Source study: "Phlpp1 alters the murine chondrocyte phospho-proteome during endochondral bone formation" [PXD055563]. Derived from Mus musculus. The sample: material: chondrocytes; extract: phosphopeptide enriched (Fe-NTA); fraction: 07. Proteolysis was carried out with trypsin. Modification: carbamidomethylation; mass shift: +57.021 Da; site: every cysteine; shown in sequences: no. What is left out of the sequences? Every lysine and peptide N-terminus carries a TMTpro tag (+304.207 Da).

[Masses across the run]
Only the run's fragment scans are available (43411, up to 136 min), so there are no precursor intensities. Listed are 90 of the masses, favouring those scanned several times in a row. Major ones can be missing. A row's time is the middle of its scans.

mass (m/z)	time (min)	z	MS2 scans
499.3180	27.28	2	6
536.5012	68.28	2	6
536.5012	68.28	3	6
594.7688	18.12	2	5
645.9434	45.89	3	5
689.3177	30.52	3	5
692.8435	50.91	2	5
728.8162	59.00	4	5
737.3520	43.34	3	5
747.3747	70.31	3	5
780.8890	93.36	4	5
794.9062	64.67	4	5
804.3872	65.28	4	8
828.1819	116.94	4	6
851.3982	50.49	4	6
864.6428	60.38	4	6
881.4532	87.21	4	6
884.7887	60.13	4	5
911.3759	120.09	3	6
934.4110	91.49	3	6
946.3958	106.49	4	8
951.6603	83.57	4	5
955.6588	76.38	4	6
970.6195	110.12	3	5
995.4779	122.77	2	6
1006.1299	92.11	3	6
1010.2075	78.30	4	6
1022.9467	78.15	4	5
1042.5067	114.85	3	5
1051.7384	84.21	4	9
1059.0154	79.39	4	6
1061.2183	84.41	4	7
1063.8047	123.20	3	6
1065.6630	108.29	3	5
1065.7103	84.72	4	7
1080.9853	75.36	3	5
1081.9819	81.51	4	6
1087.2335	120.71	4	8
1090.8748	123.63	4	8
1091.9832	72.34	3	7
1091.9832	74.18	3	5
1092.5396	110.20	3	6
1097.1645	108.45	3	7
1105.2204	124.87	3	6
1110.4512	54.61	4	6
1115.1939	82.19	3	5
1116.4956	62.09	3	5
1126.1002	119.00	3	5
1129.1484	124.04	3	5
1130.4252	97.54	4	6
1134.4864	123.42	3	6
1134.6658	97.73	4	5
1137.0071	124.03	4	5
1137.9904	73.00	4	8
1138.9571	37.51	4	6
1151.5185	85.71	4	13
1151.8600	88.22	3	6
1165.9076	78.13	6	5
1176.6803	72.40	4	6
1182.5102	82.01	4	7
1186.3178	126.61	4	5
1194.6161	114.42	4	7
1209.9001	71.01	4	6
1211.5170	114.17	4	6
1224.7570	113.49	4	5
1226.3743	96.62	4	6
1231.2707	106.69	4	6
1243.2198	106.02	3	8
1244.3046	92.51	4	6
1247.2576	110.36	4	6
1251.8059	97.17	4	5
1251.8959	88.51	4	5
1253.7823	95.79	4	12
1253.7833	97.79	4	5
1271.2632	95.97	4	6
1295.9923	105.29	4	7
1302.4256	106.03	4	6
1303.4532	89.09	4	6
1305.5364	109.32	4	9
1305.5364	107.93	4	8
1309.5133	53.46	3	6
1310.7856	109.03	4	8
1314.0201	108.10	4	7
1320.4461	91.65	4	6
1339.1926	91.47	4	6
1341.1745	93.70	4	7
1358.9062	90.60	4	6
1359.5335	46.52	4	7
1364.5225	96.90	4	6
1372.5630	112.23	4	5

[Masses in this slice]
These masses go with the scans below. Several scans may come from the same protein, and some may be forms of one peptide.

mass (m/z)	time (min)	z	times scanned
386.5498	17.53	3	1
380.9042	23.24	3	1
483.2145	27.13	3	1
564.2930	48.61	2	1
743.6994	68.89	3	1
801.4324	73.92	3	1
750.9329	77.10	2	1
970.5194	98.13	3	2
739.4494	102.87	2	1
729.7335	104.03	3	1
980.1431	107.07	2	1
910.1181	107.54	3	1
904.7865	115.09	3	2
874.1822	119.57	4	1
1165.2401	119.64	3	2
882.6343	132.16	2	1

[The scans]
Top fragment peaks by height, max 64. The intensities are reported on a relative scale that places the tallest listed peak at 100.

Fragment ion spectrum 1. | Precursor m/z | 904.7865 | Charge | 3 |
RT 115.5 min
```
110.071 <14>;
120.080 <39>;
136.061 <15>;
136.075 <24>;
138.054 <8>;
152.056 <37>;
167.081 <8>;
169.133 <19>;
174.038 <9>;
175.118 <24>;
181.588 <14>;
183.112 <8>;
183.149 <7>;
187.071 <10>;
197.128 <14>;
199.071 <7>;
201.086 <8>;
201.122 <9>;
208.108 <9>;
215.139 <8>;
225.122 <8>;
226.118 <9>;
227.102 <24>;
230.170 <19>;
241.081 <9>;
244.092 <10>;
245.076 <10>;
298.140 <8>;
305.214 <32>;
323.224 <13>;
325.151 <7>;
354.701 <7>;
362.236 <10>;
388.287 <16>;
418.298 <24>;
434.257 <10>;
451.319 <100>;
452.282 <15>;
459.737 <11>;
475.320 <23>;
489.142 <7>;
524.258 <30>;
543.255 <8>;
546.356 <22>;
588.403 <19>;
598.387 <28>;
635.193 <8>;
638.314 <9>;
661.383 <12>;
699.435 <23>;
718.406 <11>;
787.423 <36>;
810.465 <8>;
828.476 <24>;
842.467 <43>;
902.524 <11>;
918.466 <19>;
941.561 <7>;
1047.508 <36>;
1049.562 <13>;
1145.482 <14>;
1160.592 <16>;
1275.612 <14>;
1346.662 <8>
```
Fragment assignments: 120.080 [immonium F], 187.071 [internal DA], 244.092 [internal QD], 305.214 [cleaved tag], 418.298 [b1+], 451.319 [y1+], 546.356 [b2+], 598.387 [y2+], 661.383 [b3+], 699.435 [y3+], 718.406 [b4+], 787.423 [b5-H3PO4+], 810.465 [y4-H2O+], 828.476 [y4+], 918.466 [b6-H3PO4+], 941.561 [y5+], 1047.508 [b7-H3PO4+], 1145.482 [b7+], 1160.592 [b8-H3PO4+], 1275.612 [b9-H3PO4+], 1346.662 [b10-H3PO4+]
Best match: LQDGS[+79.9663]MEIDAVNNLETFK
Conf.: 99%
Protein: Leukocyte cell-derived chemotaxin 1 (Cnmd, Q9Z1F6)

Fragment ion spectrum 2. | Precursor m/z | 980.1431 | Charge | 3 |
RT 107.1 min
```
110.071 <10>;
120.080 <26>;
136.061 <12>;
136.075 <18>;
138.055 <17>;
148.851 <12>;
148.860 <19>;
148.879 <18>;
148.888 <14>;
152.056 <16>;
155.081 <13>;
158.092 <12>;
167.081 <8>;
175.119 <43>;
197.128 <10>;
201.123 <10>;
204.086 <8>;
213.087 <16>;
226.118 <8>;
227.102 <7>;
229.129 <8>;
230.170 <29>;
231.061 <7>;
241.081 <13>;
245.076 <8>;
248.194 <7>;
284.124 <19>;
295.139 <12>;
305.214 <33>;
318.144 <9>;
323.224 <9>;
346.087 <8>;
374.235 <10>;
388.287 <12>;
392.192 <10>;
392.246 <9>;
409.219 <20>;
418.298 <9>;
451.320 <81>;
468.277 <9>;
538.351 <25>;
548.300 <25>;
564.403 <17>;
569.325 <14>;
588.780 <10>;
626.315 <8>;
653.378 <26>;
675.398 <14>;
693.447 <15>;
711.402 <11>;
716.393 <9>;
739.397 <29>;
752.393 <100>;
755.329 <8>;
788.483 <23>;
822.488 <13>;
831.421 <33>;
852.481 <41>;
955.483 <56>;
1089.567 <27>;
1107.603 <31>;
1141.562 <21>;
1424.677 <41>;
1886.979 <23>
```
Fragment assignments: 158.092 [y1-NH3+], 175.119 [y1+], 226.118 [internal APG], 229.129 [y2-NH3+], 284.124 [internal PGE], 305.214 [cleaved tag], 392.246 [b1+], 626.315 [b3+], 675.398 [b4-CH4SO+], 711.402 [a4+], 739.397 [b4+], 788.483 [b5-CH4SO+], 852.481 [b5+], 955.483 [y9+], 1141.562 [y10+], 1424.677 [y13+]
Best match: SM[+15.9949]SLIPTS[+79.9663]PQAPGEWPSPEELGAR with an M+1 precursor
Conf.: 75%
Other contenders: SM[+15.9949]SLIPT[+79.9663]SPQAPGEWPSPEELGAR with an M+1 precursor [10%]
Protein: Protein Smaug homolog 2 (Samd4b, Q80XS6)

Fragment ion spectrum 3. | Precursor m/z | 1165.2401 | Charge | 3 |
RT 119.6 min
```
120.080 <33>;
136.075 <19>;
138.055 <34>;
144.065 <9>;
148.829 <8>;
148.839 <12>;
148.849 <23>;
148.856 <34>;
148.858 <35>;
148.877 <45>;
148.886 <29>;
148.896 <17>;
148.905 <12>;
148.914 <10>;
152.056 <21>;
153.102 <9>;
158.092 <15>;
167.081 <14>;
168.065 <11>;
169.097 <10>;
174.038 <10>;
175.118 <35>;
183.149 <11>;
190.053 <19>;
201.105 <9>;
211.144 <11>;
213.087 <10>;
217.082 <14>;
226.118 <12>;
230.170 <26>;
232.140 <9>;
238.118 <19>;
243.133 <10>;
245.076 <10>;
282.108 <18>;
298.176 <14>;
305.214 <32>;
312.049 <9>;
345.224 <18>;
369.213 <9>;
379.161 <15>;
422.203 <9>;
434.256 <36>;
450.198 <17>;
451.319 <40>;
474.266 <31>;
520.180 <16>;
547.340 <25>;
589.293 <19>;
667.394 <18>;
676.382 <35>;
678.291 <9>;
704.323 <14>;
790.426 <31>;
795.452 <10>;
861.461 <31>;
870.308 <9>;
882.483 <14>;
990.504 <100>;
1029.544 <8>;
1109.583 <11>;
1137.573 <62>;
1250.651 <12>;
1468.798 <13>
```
Fragment assignments: 120.080 [immonium F], 298.176 [internal PLS], 305.214 [cleaved tag], 369.213 [internal APLS], 434.256 [b1+], 450.198 [internal FSQS], 451.319 [y1+], 547.340 [b2+], 667.394 [y3+], 676.382 [b3+], 790.426 [b4+], 795.452 [y4+], 861.461 [b5+], 882.483 [y5+], 990.504 [b6+], 1029.544 [y6+], 1109.583 [a7+], 1137.573 [b7+], 1250.651 [b8+], 1468.798 [y11+]
Best match: ELENAEFIPMPDS[+79.9663]PAPLSAAFSQSEK
Conf.: 95%
Protein: Serine/threonine-protein kinase Nek9 (Nek9, Q8K1R7)

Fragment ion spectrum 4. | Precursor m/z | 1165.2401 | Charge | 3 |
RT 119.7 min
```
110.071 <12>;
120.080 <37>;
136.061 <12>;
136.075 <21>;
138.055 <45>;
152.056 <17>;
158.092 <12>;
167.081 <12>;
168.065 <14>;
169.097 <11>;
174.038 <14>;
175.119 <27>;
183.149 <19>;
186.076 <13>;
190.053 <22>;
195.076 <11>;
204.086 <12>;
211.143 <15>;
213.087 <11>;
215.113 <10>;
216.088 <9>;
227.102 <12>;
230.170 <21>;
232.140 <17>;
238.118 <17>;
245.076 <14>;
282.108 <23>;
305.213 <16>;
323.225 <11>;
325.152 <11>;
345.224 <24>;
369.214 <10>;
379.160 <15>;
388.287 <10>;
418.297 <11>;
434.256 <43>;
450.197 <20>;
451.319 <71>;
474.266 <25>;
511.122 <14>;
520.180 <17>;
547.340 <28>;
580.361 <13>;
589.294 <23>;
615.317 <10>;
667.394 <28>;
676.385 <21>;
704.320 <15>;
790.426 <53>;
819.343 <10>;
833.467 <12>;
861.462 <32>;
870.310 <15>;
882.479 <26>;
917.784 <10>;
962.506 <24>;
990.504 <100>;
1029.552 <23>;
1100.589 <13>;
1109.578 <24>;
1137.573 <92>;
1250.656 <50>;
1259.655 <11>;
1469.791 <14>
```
The same precursor as scan 3 and at about the same time. The peaks in common include that scan's b5+, b6+, b7+, b8+, y1+, y3+, y5+ and y6+.
Fragment assignments: 120.080 [immonium F], 169.097 [internal PA], 183.149 [internal IP-CO], 211.143 [internal IP], 213.087 [internal PD], 305.213 [cleaved tag], 369.214 [internal APLS], 434.256 [b1+], 450.197 [internal FSQS], 451.319 [y1+], 511.122 [internal MPDS[+79.9663]], 547.340 [b2+], 580.361 [y2+], 667.394 [y3+], 676.385 [b3+], 790.426 [b4+], 833.467 [a5+], 861.462 [b5+], 882.479 [y5+], 962.506 [a6+], 990.504 [b6+], 1029.552 [y6+], 1100.589 [y7+], 1109.578 [a7+], 1137.573 [b7+], 1250.656 [b8+]
Best match: ELENAEFIPMPDS[+79.9663]PAPLSAAFSQSEK
Conf.: 70%
Other contenders: ELENAEFIPMPDSPAPLS[+79.9663]AAFSQSEK [25%]
Protein: Serine/threonine-protein kinase Nek9 (Nek9, Q8K1R7)

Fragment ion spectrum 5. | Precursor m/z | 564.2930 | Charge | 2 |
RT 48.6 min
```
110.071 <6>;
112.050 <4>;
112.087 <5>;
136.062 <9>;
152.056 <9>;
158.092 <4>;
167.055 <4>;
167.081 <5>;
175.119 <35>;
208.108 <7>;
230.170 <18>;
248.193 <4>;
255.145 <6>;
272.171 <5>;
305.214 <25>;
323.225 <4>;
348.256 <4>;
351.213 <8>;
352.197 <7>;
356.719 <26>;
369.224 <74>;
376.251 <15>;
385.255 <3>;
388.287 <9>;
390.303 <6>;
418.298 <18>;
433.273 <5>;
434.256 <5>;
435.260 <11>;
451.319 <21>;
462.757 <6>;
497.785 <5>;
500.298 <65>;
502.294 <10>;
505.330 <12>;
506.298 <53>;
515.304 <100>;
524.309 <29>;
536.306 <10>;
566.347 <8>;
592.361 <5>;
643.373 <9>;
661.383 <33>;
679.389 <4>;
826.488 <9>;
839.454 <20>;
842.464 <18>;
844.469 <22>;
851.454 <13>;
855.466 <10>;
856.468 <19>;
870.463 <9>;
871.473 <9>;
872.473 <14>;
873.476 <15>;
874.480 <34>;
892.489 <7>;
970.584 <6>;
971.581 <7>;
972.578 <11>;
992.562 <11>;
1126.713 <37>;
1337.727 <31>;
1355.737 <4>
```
Fragment assignments: 112.087 [immonium R-NH3], 158.092 [y1-NH3+], 175.119 [y1+], 255.145 [y2-NH3+], 272.171 [y2+], 305.214 [cleaved tag], 351.213 [y3-H2O+], 352.197 [y3-NH3+], 369.224 [y3+], 390.303 [a1+], 418.298 [b1+], 505.330 [b2+], 515.304 [precursor-H3PO4++], 592.361 [b3+], 661.383 [b4-H3PO4+]
Best match: LSSS[+79.9663]PPR
Conf.: 98%
Protein: Ubiquitin carboxyl-terminal hydrolase 20 (Usp20, Q8C6M1)

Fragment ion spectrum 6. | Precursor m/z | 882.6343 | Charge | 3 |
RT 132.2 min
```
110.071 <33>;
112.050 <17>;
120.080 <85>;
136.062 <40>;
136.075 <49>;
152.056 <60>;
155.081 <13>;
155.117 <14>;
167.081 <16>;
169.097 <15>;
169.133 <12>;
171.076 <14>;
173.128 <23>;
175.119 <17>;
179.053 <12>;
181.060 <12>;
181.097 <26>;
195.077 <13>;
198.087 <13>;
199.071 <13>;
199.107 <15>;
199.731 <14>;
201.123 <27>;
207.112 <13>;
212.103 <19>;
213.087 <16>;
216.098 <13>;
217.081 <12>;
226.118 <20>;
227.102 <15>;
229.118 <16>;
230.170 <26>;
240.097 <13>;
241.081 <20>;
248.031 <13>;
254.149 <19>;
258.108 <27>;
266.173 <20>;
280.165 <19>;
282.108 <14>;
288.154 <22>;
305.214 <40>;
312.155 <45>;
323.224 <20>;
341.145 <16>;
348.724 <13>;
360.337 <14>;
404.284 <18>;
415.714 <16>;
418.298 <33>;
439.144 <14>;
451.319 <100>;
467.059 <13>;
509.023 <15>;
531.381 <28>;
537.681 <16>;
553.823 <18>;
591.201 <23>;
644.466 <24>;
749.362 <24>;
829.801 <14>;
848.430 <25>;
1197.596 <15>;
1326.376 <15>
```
Fragment assignments: no ion series assigned
Best match: no peptide assigned

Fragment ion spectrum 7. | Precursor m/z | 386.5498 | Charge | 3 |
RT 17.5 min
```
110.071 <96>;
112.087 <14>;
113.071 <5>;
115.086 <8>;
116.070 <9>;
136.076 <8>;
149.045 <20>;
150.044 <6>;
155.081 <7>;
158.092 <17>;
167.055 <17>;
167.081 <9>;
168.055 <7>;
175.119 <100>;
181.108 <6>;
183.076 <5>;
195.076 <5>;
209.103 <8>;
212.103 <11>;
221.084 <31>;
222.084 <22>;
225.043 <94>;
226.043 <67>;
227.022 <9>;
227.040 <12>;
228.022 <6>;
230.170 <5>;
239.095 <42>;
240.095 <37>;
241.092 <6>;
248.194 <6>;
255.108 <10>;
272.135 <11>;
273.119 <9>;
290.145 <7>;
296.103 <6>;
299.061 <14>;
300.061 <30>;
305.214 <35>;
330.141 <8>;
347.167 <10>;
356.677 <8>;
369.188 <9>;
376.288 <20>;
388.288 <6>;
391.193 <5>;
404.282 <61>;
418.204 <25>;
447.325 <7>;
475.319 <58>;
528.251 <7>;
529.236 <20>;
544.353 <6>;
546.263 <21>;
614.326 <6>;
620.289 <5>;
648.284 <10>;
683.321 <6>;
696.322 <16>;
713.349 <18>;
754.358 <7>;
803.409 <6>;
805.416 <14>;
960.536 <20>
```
Fragment assignments: 110.071 [immonium H], 112.087 [immonium R-NH3], 158.092 [y1-NH3+], 175.119 [y1+], 181.108 [internal AH-CO], 209.103 [internal AH], 272.135 [y2-H2O+], 273.119 [y2-NH3+], 290.145 [y2+], 305.214 [cleaved tag], 330.141 [y3-NH3+], 347.167 [y3+], 376.288 [a1+], 404.282 [b1+], 418.204 [y4+], 447.325 [a2+], 475.319 [b2+], 528.251 [y5-H2O+], 529.236 [y5-NH3+], 546.263 [y5+], 683.321 [y6+], 754.358 [y7+]
Best match: VAHQAGDR
Conf.: 99%
Protein: Major vault protein (Mvp, Q9EQK5)

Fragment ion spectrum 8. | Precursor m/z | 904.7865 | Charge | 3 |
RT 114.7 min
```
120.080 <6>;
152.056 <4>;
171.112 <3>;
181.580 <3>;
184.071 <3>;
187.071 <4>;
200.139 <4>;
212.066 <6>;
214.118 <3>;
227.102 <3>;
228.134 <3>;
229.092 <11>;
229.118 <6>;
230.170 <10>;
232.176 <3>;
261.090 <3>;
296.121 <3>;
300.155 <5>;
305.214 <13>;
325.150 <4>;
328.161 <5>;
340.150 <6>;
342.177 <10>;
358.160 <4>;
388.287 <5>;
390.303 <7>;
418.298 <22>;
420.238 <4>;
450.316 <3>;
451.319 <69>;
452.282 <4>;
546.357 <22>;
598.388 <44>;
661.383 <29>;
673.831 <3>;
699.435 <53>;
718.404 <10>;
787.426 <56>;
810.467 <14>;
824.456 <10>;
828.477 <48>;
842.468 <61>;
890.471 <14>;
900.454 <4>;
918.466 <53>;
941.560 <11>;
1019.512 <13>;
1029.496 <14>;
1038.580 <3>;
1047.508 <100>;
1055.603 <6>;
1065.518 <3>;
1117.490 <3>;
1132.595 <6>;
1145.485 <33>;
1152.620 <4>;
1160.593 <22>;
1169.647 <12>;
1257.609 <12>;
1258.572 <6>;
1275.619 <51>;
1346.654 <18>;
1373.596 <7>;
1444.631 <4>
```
Same precursor as scan 1. Recurring here: scan 1's b3+, b4+, b7+, y1+, y2+, y3+, y4+ and y5+.
Fragment assignments: 120.080 [immonium F], 171.112 [internal AV], 187.071 [internal DA], 200.139 [internal NL-CO], 214.118 [internal VN], 228.134 [internal NL], 229.092 [internal NN], 229.118 [internal ID], 261.090 [internal ME], 300.155 [internal IDA], 305.214 [cleaved tag], 328.161 [internal VNN], 340.150 [internal EID-H2O], 342.177 [internal NNL], 358.160 [internal EID], 390.303 [a1+], 418.298 [b1+], 451.319 [y1+], 546.357 [b2+], 598.388 [y2+], 661.383 [b3+], 699.435 [y3+], 718.404 [b4+], 787.426 [b5-H3PO4+], 810.467 [y4-H2O+], 828.477 [y4+], 918.466 [b6-H3PO4+], 941.560 [y5+], 1038.580 [y6-NH3+], 1047.508 [b7-H3PO4+], 1055.603 [y6+], 1117.490 [a7+], 1145.485 [b7+], 1152.620 [y7-NH3+], 1160.593 [b8-H3PO4+], 1169.647 [y7+], 1258.572 [b8+], 1275.619 [b9-H3PO4+], 1346.654 [b10-H3PO4+], 1373.596 [b9+], 1444.631 [b10+]
Best match: LQDGS[+79.9663]MEIDAVNNLETFK
Conf.: 99%
Protein: Leukocyte cell-derived chemotaxin 1 (Cnmd, Q9Z1F6)

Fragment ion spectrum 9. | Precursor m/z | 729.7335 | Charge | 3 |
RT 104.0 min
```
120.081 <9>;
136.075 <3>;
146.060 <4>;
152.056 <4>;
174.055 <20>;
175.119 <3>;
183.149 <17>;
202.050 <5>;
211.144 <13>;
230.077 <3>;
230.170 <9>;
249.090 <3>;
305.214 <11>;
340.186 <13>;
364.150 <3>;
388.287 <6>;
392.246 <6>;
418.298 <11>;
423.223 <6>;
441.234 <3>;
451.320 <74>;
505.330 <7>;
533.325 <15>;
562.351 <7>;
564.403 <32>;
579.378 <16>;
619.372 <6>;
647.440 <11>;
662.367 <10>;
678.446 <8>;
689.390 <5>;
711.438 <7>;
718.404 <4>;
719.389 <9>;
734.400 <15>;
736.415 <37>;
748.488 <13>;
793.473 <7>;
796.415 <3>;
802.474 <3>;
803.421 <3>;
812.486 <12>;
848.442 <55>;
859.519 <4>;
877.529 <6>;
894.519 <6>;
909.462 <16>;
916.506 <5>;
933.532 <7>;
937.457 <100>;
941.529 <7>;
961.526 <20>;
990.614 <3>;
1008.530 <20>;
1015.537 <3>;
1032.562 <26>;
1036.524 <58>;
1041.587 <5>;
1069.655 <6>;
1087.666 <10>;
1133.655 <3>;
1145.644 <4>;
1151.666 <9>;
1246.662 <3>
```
Fragment assignments: 183.149 [internal PL-CO], 211.144 [internal PL], 249.090 [internal TM[+15.9949]], 305.214 [cleaved tag], 340.186 [internal PLE], 418.298 [b1+], 441.234 [internal PLET], 451.320 [y1+], 505.330 [a2+], 533.325 [b2+], 564.403 [y2+], 647.440 [y3-CH4SO+], 662.367 [b3+], 711.438 [y3+], 719.389 [b4+], 748.488 [y4-CH4SO+], 812.486 [y4+], 877.529 [y5-CH4SO+], 909.462 [a5+], 937.457 [b5+], 941.529 [y5+], 990.614 [y6-CH4SO+], 1008.530 [a6+], 1036.524 [b6+], 1087.666 [y7-CH4SO+], 1133.655 [y7-H2O+], 1151.666 [y7+], 1246.662 [b8+]
Best match: LDEGW[+31.9898]VPLETM[+15.9949]IK
Conf.: 90%
Protein: Lupus La protein homolog (Ssb, P32067)

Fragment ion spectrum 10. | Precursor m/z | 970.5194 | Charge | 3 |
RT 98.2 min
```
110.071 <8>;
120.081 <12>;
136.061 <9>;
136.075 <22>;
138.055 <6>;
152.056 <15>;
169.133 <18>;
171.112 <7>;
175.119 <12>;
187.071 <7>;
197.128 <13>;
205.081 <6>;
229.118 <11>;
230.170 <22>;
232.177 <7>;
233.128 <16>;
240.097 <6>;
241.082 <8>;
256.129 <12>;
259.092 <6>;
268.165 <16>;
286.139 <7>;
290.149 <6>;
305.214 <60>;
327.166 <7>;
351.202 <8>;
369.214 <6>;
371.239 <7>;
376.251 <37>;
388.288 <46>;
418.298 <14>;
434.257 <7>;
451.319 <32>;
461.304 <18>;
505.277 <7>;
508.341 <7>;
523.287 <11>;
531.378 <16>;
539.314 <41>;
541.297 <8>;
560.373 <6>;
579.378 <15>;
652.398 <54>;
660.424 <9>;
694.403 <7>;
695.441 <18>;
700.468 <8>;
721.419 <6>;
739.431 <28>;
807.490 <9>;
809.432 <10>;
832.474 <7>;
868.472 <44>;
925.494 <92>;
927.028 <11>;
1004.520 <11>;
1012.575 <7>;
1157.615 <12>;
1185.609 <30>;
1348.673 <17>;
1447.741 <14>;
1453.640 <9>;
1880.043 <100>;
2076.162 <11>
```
Fragment assignments: 136.075 [immonium Y], 169.133 [internal PV-CO], 171.112 [internal VA], 187.071 [y2-H2O+], 197.128 [internal PV], 205.081 [y2+], 229.118 [internal VE], 268.165 [internal PVA], 286.139 [internal VEG], 305.214 [cleaved tag], 369.214 [internal PVAT], 376.251 [b1+], 539.314 [b2+], 541.297 [internal PVATTA], 652.398 [b3+], 695.441 [internal YVK], 700.468 [internal KPVA], 721.419 [b4-H2O+], 739.431 [b4+], 868.472 [b5+], 925.494 [b6+], 1157.615 [a8+], 1185.609 [b8+], 1348.673 [b9+], 1447.741 [b10+], 1880.043 [b11+], 2076.162 [b13+]
Best match: AYLSEGPYYVKPVATTAVEGAD
Conf.: 99%
Protein: 26S proteasome non-ATPase regulatory subunit 5 (Psmd5, Q8BJY1)

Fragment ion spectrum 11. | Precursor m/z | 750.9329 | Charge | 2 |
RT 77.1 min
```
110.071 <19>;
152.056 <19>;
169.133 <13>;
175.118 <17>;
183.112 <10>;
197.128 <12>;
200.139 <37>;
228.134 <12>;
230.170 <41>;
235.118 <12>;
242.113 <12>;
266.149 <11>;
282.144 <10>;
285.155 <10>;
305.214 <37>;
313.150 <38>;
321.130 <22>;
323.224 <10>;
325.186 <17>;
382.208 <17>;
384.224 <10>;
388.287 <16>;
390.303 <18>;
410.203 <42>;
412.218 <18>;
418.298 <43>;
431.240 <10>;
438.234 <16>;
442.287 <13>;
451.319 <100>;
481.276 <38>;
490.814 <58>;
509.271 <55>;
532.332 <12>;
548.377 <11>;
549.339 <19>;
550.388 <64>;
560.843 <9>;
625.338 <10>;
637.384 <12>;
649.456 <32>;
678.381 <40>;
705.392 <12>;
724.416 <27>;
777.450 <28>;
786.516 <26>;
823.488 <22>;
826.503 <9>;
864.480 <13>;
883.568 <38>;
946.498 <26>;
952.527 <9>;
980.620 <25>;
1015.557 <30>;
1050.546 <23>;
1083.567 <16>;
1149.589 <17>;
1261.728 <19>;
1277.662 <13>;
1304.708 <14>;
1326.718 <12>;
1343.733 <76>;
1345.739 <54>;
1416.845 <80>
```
Fragment assignments: 305.214 [cleaved tag], 390.303 [a1+], 418.298 [b1+], 451.319 [y1+], 549.339 [b2+], 637.384 [y3+], 678.381 [b3+], 724.416 [y4+], 777.450 [b4+], 823.488 [y5+], 864.480 [b5+], 952.527 [y6+], 1050.546 [b7+], 1083.567 [y7+]
Best match: LMEVSADK
Conf.: 99%
Protein: Lupus La protein homolog (Ssb, P32067)

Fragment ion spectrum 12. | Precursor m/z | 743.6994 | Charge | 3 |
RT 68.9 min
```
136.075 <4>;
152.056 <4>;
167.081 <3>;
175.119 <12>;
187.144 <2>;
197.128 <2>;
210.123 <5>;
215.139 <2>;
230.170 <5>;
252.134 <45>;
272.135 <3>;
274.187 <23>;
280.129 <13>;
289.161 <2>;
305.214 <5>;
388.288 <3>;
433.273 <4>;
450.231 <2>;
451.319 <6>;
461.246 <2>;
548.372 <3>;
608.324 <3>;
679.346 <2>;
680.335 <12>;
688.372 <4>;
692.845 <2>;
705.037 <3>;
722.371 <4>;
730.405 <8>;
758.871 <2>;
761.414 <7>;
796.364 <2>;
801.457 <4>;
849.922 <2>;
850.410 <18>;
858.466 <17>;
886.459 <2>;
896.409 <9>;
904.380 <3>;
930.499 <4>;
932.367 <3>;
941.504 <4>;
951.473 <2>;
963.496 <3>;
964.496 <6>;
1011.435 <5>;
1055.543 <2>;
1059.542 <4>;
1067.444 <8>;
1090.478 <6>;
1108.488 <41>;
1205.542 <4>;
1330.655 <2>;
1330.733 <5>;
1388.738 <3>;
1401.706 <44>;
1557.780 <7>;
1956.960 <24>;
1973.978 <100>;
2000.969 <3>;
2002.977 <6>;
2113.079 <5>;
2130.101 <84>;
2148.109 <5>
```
Fragment assignments: 175.119 [y1+], 272.135 [y2-NH3+], 289.161 [y2+], 305.214 [cleaved tag], 433.273 [b1+], 461.246 [y4+], 608.324 [y10++], 688.372 [y6+], 692.845 [y12-NH3++], 722.371 [b10-H3PO4++], 730.405 [b4-H3PO4+], 758.871 [y13++], 801.457 [y7+], 849.922 [y15-H3PO4++], 886.459 [b13-H3PO4++], 930.499 [y8+], 1059.542 [y9+], 1330.655 [b9-H3PO4+], 1401.706 [y12+], 1557.780 [b11-H3PO4+]
Best match: QIS[+79.9663]DGEREELNLTANR
Conf.: 99%
Protein: BAG family molecular chaperone regulator 2 (Bag2, Q91YN9)

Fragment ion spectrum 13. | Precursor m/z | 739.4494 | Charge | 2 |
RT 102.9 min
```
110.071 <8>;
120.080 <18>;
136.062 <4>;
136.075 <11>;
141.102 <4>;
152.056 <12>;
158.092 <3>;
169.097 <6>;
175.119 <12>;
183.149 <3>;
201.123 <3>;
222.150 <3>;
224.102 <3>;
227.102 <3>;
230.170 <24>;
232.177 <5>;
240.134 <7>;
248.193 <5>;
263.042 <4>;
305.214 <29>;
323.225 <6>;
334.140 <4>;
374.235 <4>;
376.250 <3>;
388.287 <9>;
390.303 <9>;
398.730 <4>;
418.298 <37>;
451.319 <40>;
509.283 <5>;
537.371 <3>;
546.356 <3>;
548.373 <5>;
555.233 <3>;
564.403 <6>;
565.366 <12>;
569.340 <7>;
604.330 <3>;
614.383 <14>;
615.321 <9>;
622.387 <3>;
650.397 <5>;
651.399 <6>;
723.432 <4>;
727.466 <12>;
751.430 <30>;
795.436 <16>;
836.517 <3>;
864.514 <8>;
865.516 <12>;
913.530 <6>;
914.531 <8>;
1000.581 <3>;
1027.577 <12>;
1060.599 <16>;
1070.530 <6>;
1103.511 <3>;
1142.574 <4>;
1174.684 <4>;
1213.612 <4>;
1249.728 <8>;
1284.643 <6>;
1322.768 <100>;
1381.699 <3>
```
Fragment assignments: 120.080 [immonium F], 136.075 [immonium Y], 305.214 [cleaved tag], 334.140 [internal FGE], 390.303 [a1+], 418.298 [b1+], 451.319 [y1+], 537.371 [a2+], 565.366 [b2+], 614.383 [y2+], 622.387 [b3+], 723.432 [a4+], 727.466 [y3+], 751.430 [b4+], 836.517 [a5+], 864.514 [b5+], 913.530 [y5+], 1027.577 [b6+], 1060.599 [y6+]
Best match: LFGELYK
Conf.: 99%
Protein: Calpain-6 (Capn6, O35646)

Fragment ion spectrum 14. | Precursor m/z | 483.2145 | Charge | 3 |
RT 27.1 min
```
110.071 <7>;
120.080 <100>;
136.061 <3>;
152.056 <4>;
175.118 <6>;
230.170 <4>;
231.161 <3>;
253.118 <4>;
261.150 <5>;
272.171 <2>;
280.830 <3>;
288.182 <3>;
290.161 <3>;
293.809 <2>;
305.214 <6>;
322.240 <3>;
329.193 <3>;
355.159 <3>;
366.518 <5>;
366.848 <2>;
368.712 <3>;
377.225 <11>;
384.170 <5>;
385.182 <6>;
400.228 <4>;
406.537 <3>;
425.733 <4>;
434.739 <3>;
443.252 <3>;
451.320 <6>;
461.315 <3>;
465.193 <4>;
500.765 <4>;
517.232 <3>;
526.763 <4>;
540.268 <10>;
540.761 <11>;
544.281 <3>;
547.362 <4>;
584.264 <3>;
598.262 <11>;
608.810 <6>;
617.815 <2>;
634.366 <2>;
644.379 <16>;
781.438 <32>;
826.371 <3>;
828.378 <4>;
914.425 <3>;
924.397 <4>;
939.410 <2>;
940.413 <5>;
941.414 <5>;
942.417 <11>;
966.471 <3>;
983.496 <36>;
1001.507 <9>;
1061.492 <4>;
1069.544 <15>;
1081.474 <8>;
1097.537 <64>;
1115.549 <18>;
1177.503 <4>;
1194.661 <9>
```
Fragment assignments: 110.071 [immonium H], 120.080 [immonium F], 231.161 [b1++], 253.118 [y2+], 288.182 [b2++], 305.214 [cleaved tag], 434.739 [b5-H3PO4++], 461.315 [b1+], 547.362 [a2+], 598.262 [b7++], 644.379 [b3-H3PO4+], 781.438 [b4-H3PO4+], 983.496 [b6-H3PO4+], 1081.474 [b6+], 1097.537 [b7-H3PO4+], 1177.503 [b7-H2O+]
Best match: RNS[+79.9663]HSDNFS
Conf.: 60%
Other contenders: RNSHS[+79.9663]DNFS [35%]
Protein: Adhesion G-protein coupled receptor G6 (Adgrg6, Q6F3F9)

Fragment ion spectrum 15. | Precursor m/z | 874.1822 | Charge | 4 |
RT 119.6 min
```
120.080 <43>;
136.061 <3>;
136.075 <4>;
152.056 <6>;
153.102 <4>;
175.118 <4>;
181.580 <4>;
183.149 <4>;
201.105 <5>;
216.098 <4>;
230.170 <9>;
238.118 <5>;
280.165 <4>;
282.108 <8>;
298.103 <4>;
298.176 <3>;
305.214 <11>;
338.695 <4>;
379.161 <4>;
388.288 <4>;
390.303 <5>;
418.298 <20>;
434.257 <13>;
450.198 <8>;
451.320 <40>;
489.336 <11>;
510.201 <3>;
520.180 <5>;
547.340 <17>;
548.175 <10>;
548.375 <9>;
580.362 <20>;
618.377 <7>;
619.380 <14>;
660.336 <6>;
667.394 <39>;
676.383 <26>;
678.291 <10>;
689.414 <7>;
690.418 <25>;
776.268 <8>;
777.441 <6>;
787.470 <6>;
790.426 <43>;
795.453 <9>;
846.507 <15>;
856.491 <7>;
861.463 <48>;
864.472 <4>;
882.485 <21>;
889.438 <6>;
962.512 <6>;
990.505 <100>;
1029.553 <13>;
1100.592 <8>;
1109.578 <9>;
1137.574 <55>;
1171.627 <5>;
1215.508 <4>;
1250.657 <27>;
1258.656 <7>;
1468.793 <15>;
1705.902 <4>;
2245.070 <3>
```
The same neutral mass as scan 3, at another charge and at about the same time. Shared peaks include that scan's b7+, b8+, y1+, y3+, y4+, y5+, y6+ and y11+.
Fragment assignments: 120.080 [immonium F], 216.098 [internal SQ], 280.165 [internal PLS-H2O], 298.176 [internal PLS], 305.214 [cleaved tag], 434.257 [b1+], 450.198 [internal FSQS], 451.320 [y1+], 547.340 [b2+], 548.175 [internal PDS[+79.9663]PA], 580.362 [y2+], 667.394 [y3+], 676.383 [b3+], 777.441 [y4-H2O+], 790.426 [b4+], 795.453 [y4+], 861.463 [b5+], 864.472 [y5-H2O+], 882.485 [y5+], 962.512 [a6+], 990.505 [b6+], 1029.553 [y6+], 1100.592 [y7+], 1109.578 [a7+], 1137.574 [b7+], 1171.627 [y8+], 1250.657 [b8+], 1258.656 [y9+], 1468.793 [y11+], 1705.902 [y14-H3PO4+]
Best match: ELENAEFIPMPDS[+79.9663]PAPLSAAFSQSEK
Conf.: 99%
Protein: Serine/threonine-protein kinase Nek9 (Nek9, Q8K1R7)

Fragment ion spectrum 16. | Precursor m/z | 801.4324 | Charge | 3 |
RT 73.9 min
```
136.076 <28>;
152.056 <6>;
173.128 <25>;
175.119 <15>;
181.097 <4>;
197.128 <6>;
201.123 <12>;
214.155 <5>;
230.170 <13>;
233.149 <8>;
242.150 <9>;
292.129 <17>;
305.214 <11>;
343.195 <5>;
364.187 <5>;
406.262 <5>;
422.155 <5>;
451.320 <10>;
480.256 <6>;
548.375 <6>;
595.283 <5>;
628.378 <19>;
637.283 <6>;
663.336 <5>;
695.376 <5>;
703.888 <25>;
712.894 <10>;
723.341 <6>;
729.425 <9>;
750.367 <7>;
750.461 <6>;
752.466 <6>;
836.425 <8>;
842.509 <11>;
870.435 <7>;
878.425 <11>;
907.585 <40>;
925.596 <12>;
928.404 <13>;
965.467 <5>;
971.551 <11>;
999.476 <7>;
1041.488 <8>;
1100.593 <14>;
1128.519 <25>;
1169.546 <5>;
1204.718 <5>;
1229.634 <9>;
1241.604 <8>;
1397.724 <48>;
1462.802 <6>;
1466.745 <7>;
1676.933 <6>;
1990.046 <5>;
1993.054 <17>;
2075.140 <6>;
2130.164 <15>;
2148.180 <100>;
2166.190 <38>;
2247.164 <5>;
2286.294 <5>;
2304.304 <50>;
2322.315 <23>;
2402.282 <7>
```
Fragment assignments: 175.119 [y1+], 305.214 [cleaved tag], 406.262 [b1+], 628.378 [y6+], 729.425 [y7+], 842.509 [y8+], 907.585 [b3-H3PO4+], 971.551 [y9+], 1100.593 [y10+], 1204.718 [b6-H3PO4+], 1229.634 [y11+], 1397.724 [y13+], 1462.802 [b8-H3PO4+], 1466.745 [y14-H3PO4+], 1676.933 [b10-H3PO4+], 2402.282 [precursor+]
Best match: TKS[+79.9663]PAEEELTPSAVVR
Conf.: 99%
Protein: Pleckstrin homology domain-containing family A member 6 (Plekha6, Q7TQG1)

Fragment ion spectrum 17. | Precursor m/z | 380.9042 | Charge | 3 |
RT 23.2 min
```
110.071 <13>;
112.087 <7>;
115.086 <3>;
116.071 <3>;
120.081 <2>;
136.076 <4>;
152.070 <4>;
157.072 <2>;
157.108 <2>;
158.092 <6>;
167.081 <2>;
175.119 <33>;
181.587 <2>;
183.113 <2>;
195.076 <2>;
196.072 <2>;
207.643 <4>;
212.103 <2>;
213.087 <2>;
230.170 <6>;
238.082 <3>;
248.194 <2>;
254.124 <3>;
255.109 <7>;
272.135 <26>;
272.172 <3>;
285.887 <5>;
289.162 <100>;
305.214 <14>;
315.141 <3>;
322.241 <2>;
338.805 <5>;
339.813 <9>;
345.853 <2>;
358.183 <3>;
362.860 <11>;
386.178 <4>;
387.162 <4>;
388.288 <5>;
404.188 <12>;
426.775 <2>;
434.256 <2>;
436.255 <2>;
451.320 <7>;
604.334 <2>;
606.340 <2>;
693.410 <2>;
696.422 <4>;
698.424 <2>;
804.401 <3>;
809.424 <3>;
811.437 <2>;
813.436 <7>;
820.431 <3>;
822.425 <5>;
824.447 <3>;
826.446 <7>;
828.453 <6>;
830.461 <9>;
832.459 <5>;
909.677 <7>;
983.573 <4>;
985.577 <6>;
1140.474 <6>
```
Fragment assignments: no ion series assigned
Best match: unknown

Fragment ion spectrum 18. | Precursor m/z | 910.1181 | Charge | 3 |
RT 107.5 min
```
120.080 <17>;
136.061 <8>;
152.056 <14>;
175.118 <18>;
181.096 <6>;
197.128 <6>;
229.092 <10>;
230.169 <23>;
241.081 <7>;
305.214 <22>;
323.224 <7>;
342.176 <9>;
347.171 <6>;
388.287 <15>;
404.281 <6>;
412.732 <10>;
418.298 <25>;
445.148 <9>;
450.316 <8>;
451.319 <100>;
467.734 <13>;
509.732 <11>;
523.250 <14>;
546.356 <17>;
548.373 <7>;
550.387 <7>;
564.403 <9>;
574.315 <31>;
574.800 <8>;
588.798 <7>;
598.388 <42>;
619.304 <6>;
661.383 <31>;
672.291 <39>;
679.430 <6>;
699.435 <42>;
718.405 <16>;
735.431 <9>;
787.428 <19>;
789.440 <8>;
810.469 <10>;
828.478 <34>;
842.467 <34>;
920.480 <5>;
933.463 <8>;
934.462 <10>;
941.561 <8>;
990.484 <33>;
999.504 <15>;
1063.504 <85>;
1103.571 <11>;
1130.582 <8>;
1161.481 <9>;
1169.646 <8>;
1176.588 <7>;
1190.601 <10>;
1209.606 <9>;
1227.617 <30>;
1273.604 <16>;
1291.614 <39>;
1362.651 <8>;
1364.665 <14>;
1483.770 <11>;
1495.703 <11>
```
Compared with scan 1, the neutral mass is about 15.99 Da heavier. The peaks in common include scan 1's b2+, b3+, b4+, y1+, y2+, y3+, y4+ and y5+. Shifted by that mass: scan 1's b7+ to 1161.481.
Fragment assignments: 120.080 [immonium F], 229.092 [internal NN], 305.214 [cleaved tag], 342.176 [internal NNL], 418.298 [b1+], 451.319 [y1+], 546.356 [b2+], 598.388 [y2+], 661.383 [b3+], 699.435 [y3+], 718.405 [b4+], 787.428 [b5-H3PO4+], 810.469 [y4-H2O+], 828.478 [y4+], 934.462 [b6-H3PO4+], 941.561 [y5+], 1063.504 [b7-H3PO4+], 1161.481 [b7+], 1169.646 [y7+], 1176.588 [b8-H3PO4+], 1291.614 [b9-H3PO4+], 1362.651 [b10-H3PO4+], 1364.665 [precursor++], 1495.703 [b11-CH4SO+]
Best match: LQDGS[+79.9663]M[+15.9949]EIDAVNNLETFK
Conf.: 99%
Protein: Leukocyte cell-derived chemotaxin 1 (Cnmd, Q9Z1F6)

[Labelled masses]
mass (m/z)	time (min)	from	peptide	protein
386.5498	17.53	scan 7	VAHQAGDR	Mvp
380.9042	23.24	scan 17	not assigned	-
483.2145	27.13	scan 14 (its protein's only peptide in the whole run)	RNS[+79.9663]HSDNFS (site uncertain)	Adgrg6 (rests on one peptide)
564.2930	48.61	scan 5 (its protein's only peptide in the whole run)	LSSS[+79.9663]PPR	Usp20 (rests on one peptide)
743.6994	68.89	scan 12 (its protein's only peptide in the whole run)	QIS[+79.9663]DGEREELNLTANR	Bag2 (rests on one peptide)
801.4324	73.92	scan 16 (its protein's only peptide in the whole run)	TKS[+79.9663]PAEEELTPSAVVR	Plekha6 (rests on one peptide)
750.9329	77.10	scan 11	LMEVSADK	Ssb
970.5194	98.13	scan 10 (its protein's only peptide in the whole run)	AYLSEGPYYVKPVATTAVEGAD	Psmd5 (rests on one peptide)
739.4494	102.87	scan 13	LFGELYK	Capn6
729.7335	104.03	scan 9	LDEGW[+31.9898]VPLETM[+15.9949]IK	Ssb
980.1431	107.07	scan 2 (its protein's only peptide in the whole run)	SM[+15.9949]SLIPTS[+79.9663]PQAPGEWPSPEELGAR with an M+1 precursor (site uncertain)	Samd4b (rests on one peptide)
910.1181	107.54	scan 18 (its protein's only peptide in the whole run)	LQDGS[+79.9663]M[+15.9949]EIDAVNNLETFK	Cnmd (rests on one peptide)
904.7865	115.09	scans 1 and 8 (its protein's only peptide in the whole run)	LQDGS[+79.9663]MEIDAVNNLETFK	Cnmd (rests on one peptide)
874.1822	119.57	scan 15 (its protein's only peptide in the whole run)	ELENAEFIPMPDS[+79.9663]PAPLSAAFSQSEK	Nek9 (rests on one peptide)
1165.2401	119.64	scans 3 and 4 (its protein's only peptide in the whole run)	ELENAEFIPMPDS[+79.9663]PAPLSAAFSQSEK	Nek9 (rests on one peptide)
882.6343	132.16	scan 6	not assigned	-

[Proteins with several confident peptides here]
- Scans 9 and 11: 2 peptides of Lupus La protein homolog (Ssb, P32067). These scans cover residues 42-54 and 79-86 of its 415 residues.